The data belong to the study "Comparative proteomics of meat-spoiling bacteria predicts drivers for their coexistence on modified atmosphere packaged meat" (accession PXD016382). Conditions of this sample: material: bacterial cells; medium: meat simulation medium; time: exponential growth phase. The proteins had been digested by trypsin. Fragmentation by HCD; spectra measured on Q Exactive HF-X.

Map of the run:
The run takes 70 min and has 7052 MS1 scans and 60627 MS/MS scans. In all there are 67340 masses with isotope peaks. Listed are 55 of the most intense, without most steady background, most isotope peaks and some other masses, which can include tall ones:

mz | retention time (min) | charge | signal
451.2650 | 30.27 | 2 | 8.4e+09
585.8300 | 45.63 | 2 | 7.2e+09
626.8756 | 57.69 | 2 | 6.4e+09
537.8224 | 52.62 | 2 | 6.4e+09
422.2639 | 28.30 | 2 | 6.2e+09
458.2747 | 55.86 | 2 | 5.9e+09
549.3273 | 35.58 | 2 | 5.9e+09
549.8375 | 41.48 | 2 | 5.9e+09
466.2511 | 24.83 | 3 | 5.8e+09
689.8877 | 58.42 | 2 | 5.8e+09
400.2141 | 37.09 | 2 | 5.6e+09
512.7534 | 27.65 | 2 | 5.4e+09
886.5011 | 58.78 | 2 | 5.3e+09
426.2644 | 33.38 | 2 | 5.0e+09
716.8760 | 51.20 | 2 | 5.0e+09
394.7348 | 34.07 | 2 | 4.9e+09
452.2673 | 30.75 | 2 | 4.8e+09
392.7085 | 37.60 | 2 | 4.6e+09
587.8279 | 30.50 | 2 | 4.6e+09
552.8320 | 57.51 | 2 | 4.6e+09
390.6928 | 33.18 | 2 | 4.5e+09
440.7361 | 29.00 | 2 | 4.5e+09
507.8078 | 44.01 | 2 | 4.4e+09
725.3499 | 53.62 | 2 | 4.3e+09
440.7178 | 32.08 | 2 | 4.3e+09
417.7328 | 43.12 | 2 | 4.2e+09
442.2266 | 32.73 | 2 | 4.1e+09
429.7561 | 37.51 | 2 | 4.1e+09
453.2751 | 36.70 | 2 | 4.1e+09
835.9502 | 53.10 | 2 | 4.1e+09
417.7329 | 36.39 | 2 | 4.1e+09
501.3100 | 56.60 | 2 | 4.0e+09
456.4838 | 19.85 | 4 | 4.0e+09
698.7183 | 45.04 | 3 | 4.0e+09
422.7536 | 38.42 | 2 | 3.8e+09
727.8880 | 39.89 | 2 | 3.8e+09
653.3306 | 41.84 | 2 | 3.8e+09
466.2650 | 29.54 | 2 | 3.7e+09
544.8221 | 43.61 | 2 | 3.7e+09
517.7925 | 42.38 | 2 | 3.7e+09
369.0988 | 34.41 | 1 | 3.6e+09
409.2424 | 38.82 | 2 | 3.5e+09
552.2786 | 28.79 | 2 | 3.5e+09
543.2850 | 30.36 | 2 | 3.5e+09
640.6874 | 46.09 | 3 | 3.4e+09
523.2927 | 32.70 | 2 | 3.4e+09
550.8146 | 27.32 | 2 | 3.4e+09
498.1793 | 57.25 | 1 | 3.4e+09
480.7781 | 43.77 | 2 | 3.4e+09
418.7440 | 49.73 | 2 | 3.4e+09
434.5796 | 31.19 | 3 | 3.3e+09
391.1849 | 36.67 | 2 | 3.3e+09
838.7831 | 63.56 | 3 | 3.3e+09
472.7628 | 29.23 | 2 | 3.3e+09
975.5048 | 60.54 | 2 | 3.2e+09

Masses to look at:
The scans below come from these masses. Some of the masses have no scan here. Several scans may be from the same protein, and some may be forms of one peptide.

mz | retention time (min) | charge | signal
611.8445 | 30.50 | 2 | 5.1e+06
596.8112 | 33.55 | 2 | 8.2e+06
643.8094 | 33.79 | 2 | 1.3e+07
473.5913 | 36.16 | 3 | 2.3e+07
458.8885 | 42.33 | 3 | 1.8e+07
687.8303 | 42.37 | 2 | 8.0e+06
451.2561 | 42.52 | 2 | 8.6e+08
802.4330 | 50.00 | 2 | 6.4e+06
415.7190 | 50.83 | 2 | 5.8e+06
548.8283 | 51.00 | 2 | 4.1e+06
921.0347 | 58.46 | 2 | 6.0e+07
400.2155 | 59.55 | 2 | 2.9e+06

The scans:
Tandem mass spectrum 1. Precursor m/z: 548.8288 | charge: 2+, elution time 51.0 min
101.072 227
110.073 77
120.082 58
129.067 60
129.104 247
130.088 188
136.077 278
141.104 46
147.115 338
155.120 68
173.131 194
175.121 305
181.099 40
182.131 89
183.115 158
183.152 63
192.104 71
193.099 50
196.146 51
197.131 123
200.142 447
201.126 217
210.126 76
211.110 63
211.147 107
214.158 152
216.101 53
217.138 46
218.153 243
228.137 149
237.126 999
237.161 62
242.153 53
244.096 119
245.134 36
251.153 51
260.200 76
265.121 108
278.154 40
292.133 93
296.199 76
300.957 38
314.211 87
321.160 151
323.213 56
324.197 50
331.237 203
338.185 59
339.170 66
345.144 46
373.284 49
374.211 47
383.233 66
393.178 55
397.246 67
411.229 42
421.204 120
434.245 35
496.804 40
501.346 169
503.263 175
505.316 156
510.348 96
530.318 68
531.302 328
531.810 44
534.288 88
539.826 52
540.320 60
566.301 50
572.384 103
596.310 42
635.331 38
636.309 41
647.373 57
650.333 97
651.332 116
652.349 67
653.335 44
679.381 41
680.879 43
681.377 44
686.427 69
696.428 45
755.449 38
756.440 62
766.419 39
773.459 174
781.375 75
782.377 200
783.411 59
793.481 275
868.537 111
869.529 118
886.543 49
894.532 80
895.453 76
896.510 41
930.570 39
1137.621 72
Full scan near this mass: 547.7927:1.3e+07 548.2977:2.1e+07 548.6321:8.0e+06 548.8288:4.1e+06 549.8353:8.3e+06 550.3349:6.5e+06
Peak identities:
| m/z | ion |
|---|---|
| 120.082 | imm F |
| 129.104 | y1-H2O |
| 130.088 | y1-NH3 |
| 136.077 | imm Y |
| 147.115 | y1 |
| 200.142 | y2-H2O |
| 201.126 | y2-NH3 |
| 218.153 | y2 |
| 237.126 | a2 |
| 265.121 | b2 |
| 314.211 | y3-NH3 |
| 331.237 | y3 |
| 501.346 | y5 |
| 539.826 | p-H2O++ |
| 540.320 | p-NH3++ |
| 596.310 | b5 |
| 635.331 | b6-H2O |
| 653.335 | b6 |
| 766.419 | b7 |
Likeliest peptide: TYAFIGLLAK
Reliability: 99%
From: Spermidine Putrescine ABC transporter permease component PotB (TC 3.A.1.11.1) (C122C_0257, A0ABP2B9M1)

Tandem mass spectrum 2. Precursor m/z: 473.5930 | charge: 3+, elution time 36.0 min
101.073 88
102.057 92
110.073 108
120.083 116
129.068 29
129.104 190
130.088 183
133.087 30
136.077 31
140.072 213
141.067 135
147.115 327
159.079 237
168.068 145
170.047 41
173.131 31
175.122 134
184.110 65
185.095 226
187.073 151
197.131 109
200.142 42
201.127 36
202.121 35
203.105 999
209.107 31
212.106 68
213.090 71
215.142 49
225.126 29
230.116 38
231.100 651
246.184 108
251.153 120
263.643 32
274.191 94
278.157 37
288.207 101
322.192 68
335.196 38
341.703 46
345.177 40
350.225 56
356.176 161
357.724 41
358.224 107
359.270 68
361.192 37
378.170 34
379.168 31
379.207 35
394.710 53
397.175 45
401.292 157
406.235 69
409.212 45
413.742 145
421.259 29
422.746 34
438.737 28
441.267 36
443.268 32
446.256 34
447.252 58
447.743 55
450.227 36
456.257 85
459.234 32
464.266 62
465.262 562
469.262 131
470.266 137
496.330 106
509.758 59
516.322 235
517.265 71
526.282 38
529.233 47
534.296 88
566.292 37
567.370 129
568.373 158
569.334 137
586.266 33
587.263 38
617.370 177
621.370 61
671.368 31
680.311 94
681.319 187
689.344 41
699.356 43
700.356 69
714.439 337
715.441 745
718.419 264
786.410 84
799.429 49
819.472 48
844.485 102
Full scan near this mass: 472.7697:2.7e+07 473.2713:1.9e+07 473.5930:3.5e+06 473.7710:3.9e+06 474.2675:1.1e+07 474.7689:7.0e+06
Peak identities:
| m/z | ion |
|---|---|
| 101.073 | imm Q |
| 129.104 | y1-H2O |
| 130.088 | y1-NH3 |
| 147.115 | y1 |
| 335.196 | y3 |
| 406.235 | y4 |
| 443.268 | b4 |
| 517.265 | y5-NH3 |
| 534.296 | y5 |
| 786.410 | b7 |
Likeliest peptide: KNLSLDDVQASTK
Reliability: 90%
From: Helix-turn-helix domain-containing protein (KII88_03215, A0AB35FY77)

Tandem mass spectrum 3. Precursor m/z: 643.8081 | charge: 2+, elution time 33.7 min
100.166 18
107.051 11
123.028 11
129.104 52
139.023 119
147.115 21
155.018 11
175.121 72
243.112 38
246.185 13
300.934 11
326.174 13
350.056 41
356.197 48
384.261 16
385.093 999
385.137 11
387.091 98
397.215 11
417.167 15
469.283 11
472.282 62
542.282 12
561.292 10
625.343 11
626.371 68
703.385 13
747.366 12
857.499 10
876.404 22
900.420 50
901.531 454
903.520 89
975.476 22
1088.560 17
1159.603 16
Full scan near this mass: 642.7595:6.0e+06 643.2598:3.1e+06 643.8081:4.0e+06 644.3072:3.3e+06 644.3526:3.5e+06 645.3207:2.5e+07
Peak identities: none
Likeliest peptide: unidentified

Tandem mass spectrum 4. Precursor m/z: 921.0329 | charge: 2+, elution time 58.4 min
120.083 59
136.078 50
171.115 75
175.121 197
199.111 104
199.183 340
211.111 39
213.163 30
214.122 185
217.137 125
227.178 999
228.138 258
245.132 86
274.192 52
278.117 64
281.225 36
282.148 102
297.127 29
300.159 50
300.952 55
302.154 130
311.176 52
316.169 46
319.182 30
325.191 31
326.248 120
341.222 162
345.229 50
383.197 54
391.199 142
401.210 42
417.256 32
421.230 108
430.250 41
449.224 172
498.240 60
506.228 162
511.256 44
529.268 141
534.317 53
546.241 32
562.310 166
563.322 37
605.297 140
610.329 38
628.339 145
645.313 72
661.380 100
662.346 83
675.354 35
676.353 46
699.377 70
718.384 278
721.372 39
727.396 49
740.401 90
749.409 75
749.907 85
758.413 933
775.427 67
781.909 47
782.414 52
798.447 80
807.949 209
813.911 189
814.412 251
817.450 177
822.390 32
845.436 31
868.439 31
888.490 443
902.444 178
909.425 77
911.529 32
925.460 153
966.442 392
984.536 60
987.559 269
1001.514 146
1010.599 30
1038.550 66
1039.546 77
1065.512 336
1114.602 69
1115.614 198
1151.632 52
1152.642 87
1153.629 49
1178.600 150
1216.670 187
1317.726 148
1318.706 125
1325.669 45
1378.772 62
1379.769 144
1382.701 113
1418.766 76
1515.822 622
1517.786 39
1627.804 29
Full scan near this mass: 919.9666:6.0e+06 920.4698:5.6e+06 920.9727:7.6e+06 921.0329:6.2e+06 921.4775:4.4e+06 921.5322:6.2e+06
Peak identities:
| m/z | ion |
|---|---|
| 171.115 | int VA |
| 175.121 | y1 |
| 199.111 | int PT |
| 199.183 | a2 |
| 213.163 | int LV |
| 227.178 | b2 |
| 228.138 | int QV |
| 282.148 | int PTT-H2O |
| 300.159 | int PTT |
| 326.248 | b3 |
| 391.199 | y3 |
| 401.210 | int PTTT |
| 506.228 | y4 |
| 529.268 | int PTTTQ |
| 605.297 | y5 |
| 628.339 | int PTTTQV |
| 718.384 | y6 |
| 749.409 | y14-H2O++ |
| 749.907 | y14-NH3++ |
| 758.413 | y14++ |
| 807.949 | y15++ |
| 817.450 | y7 |
| 888.490 | y8 |
| 987.559 | y9 |
| 1115.614 | y10 |
| 1216.670 | y11 |
| 1317.726 | y12 |
| 1418.766 | y13 |
| 1515.822 | y14 |
Likeliest peptide: LLVPTTTQVAVLVDTDR
Reliability: 99%
From: Nucleoside hydrolase (KII88_02195, A0AB35FXG2)

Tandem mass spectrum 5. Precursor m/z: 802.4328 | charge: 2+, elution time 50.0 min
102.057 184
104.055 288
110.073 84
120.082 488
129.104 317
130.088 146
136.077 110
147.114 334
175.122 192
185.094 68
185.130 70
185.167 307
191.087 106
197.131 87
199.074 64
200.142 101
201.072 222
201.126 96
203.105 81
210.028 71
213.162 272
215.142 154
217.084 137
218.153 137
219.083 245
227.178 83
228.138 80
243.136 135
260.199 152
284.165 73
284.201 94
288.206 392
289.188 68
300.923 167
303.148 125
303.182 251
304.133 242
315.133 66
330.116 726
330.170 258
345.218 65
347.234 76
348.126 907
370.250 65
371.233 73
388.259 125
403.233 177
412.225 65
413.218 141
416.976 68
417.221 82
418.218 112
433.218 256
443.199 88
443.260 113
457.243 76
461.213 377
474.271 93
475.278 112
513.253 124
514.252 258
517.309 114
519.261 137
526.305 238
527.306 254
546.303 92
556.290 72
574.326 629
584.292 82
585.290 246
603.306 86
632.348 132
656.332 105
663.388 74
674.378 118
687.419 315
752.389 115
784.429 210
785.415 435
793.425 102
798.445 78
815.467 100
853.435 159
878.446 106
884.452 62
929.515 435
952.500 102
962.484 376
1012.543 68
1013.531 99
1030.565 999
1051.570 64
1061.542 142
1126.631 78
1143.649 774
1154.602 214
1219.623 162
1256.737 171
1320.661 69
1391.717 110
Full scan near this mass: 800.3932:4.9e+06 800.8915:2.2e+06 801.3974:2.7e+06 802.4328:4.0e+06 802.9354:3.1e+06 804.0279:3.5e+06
Peak identities:
| m/z | ion |
|---|---|
| 102.057 | imm E |
| 104.055 | imm M |
| 129.104 | y1-H2O |
| 130.088 | y1-NH3 |
| 147.114 | y1 |
| 191.087 | a2 |
| 201.072 | b2-H2O |
| 219.083 | b2 |
| 260.199 | y2 |
| 315.133 | int GEQ |
| 330.116 | b3-H2O |
| 330.170 | int SEI |
| 348.126 | b3 |
| 370.250 | y3-H2O |
| 371.233 | y3-NH3 |
| 388.259 | y3 |
| 413.218 | int NQIG |
| 433.218 | a4 |
| 443.199 | b4-H2O |
| 457.243 | int LTNQ |
| 461.213 | b4 |
| 517.309 | y4 |
| 556.290 | b5-H2O |
| 574.326 | y5 |
| 793.425 | p-H2O++ |
| 798.445 | y7-NH3 |
| 815.467 | y7 |
| 929.515 | y8 |
| 1013.531 | y9-NH3 |
| 1030.565 | y9 |
| 1126.631 | y10-NH3 |
| 1143.649 | y10 |
| 1256.737 | y11 |
Likeliest peptide: MSEILTNQIGEQLK
Reliability: 99%
From: Helix-turn-helix domain-containing protein (KII88_03215, A0AB35FY77)

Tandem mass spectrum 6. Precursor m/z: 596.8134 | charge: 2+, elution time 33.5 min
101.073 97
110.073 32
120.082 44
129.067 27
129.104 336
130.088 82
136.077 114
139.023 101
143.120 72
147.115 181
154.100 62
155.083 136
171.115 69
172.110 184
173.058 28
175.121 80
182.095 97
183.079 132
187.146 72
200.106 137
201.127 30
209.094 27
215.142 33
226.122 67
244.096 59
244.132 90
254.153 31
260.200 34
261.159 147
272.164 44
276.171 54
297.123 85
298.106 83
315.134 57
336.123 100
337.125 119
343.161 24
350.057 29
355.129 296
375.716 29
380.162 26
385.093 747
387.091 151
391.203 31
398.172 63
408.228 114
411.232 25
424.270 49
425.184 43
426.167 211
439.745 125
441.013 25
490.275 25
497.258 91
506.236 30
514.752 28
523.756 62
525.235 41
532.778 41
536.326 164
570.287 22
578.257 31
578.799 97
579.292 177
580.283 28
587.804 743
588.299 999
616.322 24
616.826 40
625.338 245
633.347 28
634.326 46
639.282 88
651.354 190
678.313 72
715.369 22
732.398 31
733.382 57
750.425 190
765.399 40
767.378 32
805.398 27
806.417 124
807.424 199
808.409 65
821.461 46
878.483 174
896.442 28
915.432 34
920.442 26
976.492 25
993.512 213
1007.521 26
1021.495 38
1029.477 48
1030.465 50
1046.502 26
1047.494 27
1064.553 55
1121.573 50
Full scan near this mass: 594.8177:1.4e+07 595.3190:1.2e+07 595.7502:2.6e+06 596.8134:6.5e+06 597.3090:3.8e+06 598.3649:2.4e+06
Peak identities:
| m/z | ion |
|---|---|
| 101.073 | a1 |
| 120.082 | imm F |
| 129.067 | int GA |
| 129.104 | y1-H2O |
| 130.088 | y1-NH3 |
| 143.120 | int AV-CO |
| 147.115 | y1 |
| 171.115 | int AV |
| 172.110 | a2 |
| 173.058 | int DG |
| 182.095 | b2-H2O |
| 183.079 | b2-NH3 |
| 200.106 | b2 |
| 244.096 | int ADG |
| 244.132 | y2-NH3 |
| 261.159 | y2 |
| 297.123 | b3-H2O |
| 298.106 | b3-NH3 |
| 315.134 | b3 |
| 355.129 | b4-NH3 |
| 375.716 | y6++ |
| 391.203 | y3-NH3 |
| 408.228 | y3 |
| 411.232 | y7++ |
| 425.184 | b5-H2O |
| 426.167 | b5-NH3 |
| 439.745 | y8++ |
| 490.275 | int VDKF |
| 497.258 | y9++ |
| 514.752 | b10-H2O++ |
| 523.756 | b10++ |
| 525.235 | b6-NH3 |
| 532.778 | y10++ |
| 536.326 | y4 |
| 587.804 | p-H2O++ |
| 588.299 | p-NH3++ |
| 633.347 | y5-H2O |
| 634.326 | y5-NH3 |
| 639.282 | b7-H2O |
| 651.354 | y5 |
| 750.425 | y6 |
| 767.378 | b8-H2O |
| 821.461 | y7 |
| 878.483 | y8 |
| 915.432 | b9-NH3 |
| 976.492 | y9-NH3 |
| 993.512 | y9 |
| 1029.477 | b10-NH3 |
| 1046.502 | b10 |
| 1064.553 | y10 |
Likeliest peptide: QADGAVDKFNK
Reliability: 90%
From: Large ribosomal subunit protein bL31B (rpmE2, A0AB35FXY5)

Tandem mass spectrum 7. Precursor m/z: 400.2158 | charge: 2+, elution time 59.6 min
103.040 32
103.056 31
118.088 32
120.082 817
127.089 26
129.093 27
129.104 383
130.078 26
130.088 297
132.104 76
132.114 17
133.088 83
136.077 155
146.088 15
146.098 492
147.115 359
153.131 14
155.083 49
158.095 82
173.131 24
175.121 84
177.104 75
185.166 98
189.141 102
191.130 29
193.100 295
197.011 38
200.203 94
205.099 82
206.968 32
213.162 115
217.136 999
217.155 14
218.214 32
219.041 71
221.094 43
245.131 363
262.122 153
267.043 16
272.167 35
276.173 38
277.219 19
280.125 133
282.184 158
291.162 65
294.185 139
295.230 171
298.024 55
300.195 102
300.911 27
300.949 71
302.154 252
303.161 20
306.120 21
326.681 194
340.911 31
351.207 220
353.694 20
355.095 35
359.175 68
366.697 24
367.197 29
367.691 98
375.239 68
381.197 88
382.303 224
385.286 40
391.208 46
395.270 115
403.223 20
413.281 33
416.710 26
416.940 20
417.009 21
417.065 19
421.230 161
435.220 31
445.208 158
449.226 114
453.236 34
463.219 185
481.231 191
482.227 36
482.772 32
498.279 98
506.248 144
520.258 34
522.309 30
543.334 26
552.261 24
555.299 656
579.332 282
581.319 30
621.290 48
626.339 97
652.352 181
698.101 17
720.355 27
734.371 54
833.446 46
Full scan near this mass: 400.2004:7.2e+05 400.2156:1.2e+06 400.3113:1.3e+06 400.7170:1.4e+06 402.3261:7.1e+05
Peak identities:
| m/z | ion |
|---|---|
| 120.082 | imm F |
| 129.104 | y1-H2O |
| 130.088 | y1-NH3 |
| 146.098 | a1 |
| 147.115 | y1 |
| 177.104 | int GF-CO |
| 205.099 | int GF |
| 217.136 | a2 |
| 245.131 | b2 |
| 262.122 | int GFG |
| 276.173 | y2-H2O |
| 294.185 | y2 |
| 302.154 | b3 |
| 351.207 | y3 |
| 391.208 | p-H2O++ |
| 421.230 | a4 |
| 449.226 | b4 |
| 498.279 | y4 |
| 506.248 | b5 |
| 555.299 | y5 |
| 626.339 | y6 |
Likeliest peptide: (+26)-FAGFGFK
Reliability: 80%
From: Large ribosomal subunit protein bL31B (rpmE2, A0AB35FXY5), if the peptide is right

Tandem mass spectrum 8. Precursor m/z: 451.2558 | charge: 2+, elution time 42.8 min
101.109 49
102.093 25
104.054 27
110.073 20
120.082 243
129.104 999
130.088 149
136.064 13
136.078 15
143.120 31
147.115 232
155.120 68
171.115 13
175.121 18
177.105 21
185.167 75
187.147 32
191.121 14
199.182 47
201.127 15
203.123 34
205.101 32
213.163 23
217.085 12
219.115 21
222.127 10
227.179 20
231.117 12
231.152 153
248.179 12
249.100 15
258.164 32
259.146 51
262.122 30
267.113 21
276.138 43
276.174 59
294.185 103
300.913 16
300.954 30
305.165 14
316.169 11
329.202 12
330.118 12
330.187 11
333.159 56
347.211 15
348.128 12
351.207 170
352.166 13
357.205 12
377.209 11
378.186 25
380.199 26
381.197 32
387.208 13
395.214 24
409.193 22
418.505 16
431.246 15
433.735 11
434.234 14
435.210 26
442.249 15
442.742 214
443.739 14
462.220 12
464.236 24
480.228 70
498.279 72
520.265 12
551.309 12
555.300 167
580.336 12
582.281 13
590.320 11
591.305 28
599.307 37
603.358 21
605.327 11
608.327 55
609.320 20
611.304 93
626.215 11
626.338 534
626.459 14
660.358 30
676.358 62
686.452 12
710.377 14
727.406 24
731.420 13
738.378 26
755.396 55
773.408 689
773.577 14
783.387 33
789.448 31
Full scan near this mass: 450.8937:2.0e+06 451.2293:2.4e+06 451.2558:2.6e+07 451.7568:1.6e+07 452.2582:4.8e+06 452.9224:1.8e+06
Peak identities:
| m/z | ion |
|---|---|
| 101.109 | a1 |
| 120.082 | imm F |
| 129.104 | y1-H2O |
| 130.088 | y1-NH3 |
| 147.115 | y1 |
| 177.105 | int GF-CO |
| 191.121 | int FA-CO |
| 205.101 | int GF |
| 219.115 | int FA |
| 248.179 | a2 |
| 258.164 | b2-H2O |
| 259.146 | b2-NH3 |
| 262.122 | int GFG |
| 276.138 | int FAG |
| 276.174 | b2 |
| 294.185 | y2 |
| 329.202 | b3-H2O |
| 330.187 | b3-NH3 |
| 333.159 | int AGFG |
| 347.211 | b3 |
| 351.207 | y3 |
| 387.208 | y7++ |
| 409.193 | int GFGF |
| 442.249 | p-H2O++ |
| 442.742 | p-NH3++ |
| 498.279 | y4 |
| 551.309 | b5 |
| 555.300 | y5 |
| 590.320 | b6-H2O |
| 591.305 | b6-NH3 |
| 608.327 | b6 |
| 626.338 | y6 |
| 727.406 | a7 |
| 755.396 | b7 |
| 773.408 | y7 |
Likeliest peptide: KFAGFGFK
Reliability: 99%
From: Large ribosomal subunit protein bL31B (rpmE2, A0AB35FXY5)

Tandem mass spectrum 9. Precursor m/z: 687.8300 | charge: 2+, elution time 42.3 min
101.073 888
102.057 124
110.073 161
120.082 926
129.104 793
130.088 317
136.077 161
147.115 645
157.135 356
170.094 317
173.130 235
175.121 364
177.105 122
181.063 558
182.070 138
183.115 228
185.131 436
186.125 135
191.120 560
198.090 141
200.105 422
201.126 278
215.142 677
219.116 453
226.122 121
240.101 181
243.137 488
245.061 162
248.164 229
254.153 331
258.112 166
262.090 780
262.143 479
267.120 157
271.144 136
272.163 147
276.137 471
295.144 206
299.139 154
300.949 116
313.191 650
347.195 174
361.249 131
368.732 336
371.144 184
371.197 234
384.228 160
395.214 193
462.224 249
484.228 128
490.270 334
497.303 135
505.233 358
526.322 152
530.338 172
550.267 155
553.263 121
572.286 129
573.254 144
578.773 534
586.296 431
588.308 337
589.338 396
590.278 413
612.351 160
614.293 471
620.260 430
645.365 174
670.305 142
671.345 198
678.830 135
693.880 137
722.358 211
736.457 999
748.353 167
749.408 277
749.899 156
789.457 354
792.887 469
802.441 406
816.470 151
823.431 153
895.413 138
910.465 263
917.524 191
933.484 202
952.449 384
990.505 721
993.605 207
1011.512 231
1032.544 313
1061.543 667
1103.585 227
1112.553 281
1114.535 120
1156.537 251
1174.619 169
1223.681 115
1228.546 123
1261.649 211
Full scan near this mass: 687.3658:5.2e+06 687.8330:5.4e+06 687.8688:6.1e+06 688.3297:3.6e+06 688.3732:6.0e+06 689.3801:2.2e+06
Peak identities:
| m/z | ion |
|---|---|
| 102.057 | imm E |
| 120.082 | imm F |
| 129.104 | y1-H2O |
| 130.088 | y1-NH3 |
| 147.115 | y1 |
| 191.120 | a2 |
| 219.116 | b2 |
| 262.143 | y2 |
| 276.137 | b3 |
| 462.224 | b5-H2O |
| 484.228 | b9-NH3++ |
| 505.233 | y4 |
| 550.267 | y9++ |
| 578.773 | y10++ |
| 614.293 | y11++ |
| 620.260 | y5 |
| 678.830 | p-H2O++ |
| 748.353 | y6 |
| 895.413 | y7 |
| 952.449 | y8 |
| 1156.537 | y10 |
| 1228.546 | b11 |
Likeliest peptide: FAGFGFKN(deam)NEDK
Reliability: 98%
From: Large ribosomal subunit protein bL31B (rpmE2, A0AB35FXY5)

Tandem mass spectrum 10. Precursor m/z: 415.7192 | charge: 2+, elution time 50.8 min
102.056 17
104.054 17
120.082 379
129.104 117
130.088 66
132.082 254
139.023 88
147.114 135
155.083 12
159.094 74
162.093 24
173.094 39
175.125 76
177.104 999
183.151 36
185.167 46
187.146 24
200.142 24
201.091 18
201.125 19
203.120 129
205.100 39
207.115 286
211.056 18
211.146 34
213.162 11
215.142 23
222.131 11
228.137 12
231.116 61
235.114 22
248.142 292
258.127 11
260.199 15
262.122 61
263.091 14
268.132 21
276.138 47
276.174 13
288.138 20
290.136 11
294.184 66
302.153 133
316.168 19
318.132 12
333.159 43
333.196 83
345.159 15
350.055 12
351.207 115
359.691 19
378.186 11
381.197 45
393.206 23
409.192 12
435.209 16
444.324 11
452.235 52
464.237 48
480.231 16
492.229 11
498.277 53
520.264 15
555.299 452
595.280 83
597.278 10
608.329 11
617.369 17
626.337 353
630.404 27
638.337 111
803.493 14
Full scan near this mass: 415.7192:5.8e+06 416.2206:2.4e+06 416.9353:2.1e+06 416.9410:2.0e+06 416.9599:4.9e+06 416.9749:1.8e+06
Compared with scan 8, this peptide measures about 71.07 Da lighter. The peaks in common include scan 8's y1, y2, y3, y4, y5 and y6. Moved by the same mass: scan 8's b2 to 205.100 (b1 here), b3 to 276.138 (b2 here), b5 to 480.231 (b4 here).
Peak identities:
| m/z | ion |
|---|---|
| 120.082 | imm F |
| 129.104 | y1-H2O |
| 130.088 | y1-NH3 |
| 147.114 | y1 |
| 177.104 | a1 |
| 205.100 | b1 |
| 248.142 | a2 |
| 258.127 | b2-H2O |
| 262.122 | int GFG |
| 276.138 | b2 |
| 276.174 | y2-H2O |
| 294.184 | y2 |
| 333.159 | b3 |
| 333.196 | y3-H2O |
| 351.207 | y3 |
| 409.192 | int GFGF |
| 452.235 | a4 |
| 480.231 | b4 |
| 498.277 | y4 |
| 555.299 | y5 |
| 626.337 | y6 |
Likeliest peptide: (cam)-FAGFGFK
Reliability: 85%
From: Large ribosomal subunit protein bL31B (rpmE2, A0AB35FXY5)

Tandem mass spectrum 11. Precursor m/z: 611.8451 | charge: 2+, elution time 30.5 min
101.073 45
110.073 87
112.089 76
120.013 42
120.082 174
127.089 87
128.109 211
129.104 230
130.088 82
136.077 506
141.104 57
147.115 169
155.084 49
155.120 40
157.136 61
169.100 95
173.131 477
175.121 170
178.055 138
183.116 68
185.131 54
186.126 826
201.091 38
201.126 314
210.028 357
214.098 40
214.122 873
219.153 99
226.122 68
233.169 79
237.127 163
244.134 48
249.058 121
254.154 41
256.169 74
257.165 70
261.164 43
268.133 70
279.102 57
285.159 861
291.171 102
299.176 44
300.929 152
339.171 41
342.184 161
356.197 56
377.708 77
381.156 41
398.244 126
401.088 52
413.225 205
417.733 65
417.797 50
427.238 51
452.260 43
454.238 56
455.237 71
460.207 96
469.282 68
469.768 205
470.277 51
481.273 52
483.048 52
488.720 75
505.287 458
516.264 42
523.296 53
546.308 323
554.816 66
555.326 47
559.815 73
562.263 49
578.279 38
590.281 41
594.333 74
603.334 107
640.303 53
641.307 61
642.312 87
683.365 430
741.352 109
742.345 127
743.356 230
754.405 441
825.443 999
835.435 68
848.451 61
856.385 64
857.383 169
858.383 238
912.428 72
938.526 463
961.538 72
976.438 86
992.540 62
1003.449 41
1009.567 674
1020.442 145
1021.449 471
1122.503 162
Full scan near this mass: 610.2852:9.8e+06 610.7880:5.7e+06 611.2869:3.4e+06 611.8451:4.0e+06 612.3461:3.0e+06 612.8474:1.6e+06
Peak identities:
| m/z | ion |
|---|---|
| 110.073 | imm H |
| 112.089 | imm R-NH3 |
| 157.136 | int AI-CO |
| 173.131 | int SL-CO |
| 175.121 | y1 |
| 183.116 | int SL-H2O |
| 185.131 | int AI |
| 186.126 | a2 |
| 201.126 | int SL |
| 214.122 | b2 |
| 256.169 | int AIA |
| 257.165 | a3 |
| 268.133 | b3-NH3 |
| 285.159 | b3 |
| 342.184 | y6++ |
| 377.708 | y7++ |
| 398.244 | b4 |
| 413.225 | y8++ |
| 452.260 | b5-NH3 |
| 469.282 | b5 |
| 469.768 | y9++ |
| 505.287 | y10++ |
| 523.296 | b6-NH3 |
| 546.308 | y5 |
| 554.816 | y11++ |
| 603.334 | p-NH3++ |
| 683.365 | y6 |
| 754.405 | y7 |
| 825.443 | y8 |
| 848.451 | b9 |
| 938.526 | y9 |
| 992.540 | y10-NH3 |
| 1009.567 | y10 |
Likeliest peptide: NVAIAAHGNSLR
Reliability: 75%

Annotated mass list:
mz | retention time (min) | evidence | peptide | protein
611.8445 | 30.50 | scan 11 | NVAIAAHGNSLR (uncertain) | -
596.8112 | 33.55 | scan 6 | QADGAVDKFNK | rpmE2
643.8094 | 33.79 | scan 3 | unlabelled | -
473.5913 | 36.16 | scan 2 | KNLSLDDVQASTK | Helix-turn-helix domain-containing protein (A0AB35FY77)
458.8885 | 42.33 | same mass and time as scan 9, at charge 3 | FAGFGFKN(deam)NEDK | rpmE2
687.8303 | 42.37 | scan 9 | FAGFGFKN(deam)NEDK | rpmE2
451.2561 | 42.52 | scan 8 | KFAGFGFK | rpmE2
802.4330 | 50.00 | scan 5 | MSEILTNQIGEQLK | Helix-turn-helix domain-containing protein (A0AB35FY77)
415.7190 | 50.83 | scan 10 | (cam)-FAGFGFK | rpmE2
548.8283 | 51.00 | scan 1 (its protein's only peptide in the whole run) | TYAFIGLLAK | Spermidine Putrescine ABC transporter permease component PotB (TC 3.A.1.11.1) (A0ABP2B9M1) (rests on one peptide)
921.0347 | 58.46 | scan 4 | LLVPTTTQVAVLVDTDR | Nucleoside hydrolase (A0AB35FXG2)
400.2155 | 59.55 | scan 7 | (+26)-FAGFGFK (uncertain) | rpmE2, if the peptide is right

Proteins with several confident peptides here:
- Scans 2 and 5: 2 peptides of Helix-turn-helix domain-containing protein (KII88_03215, A0AB35FY77). These scans cover residues 1-14 and 20-32 of its 292 residues.
- Scans 6, 8, 9 and 10: 4 peptides of Large ribosomal subunit protein bL31B (rpmE2, A0AB35FXY5). These scans cover residues 65-88 of its 88 residues. Scan 7 may belong here too.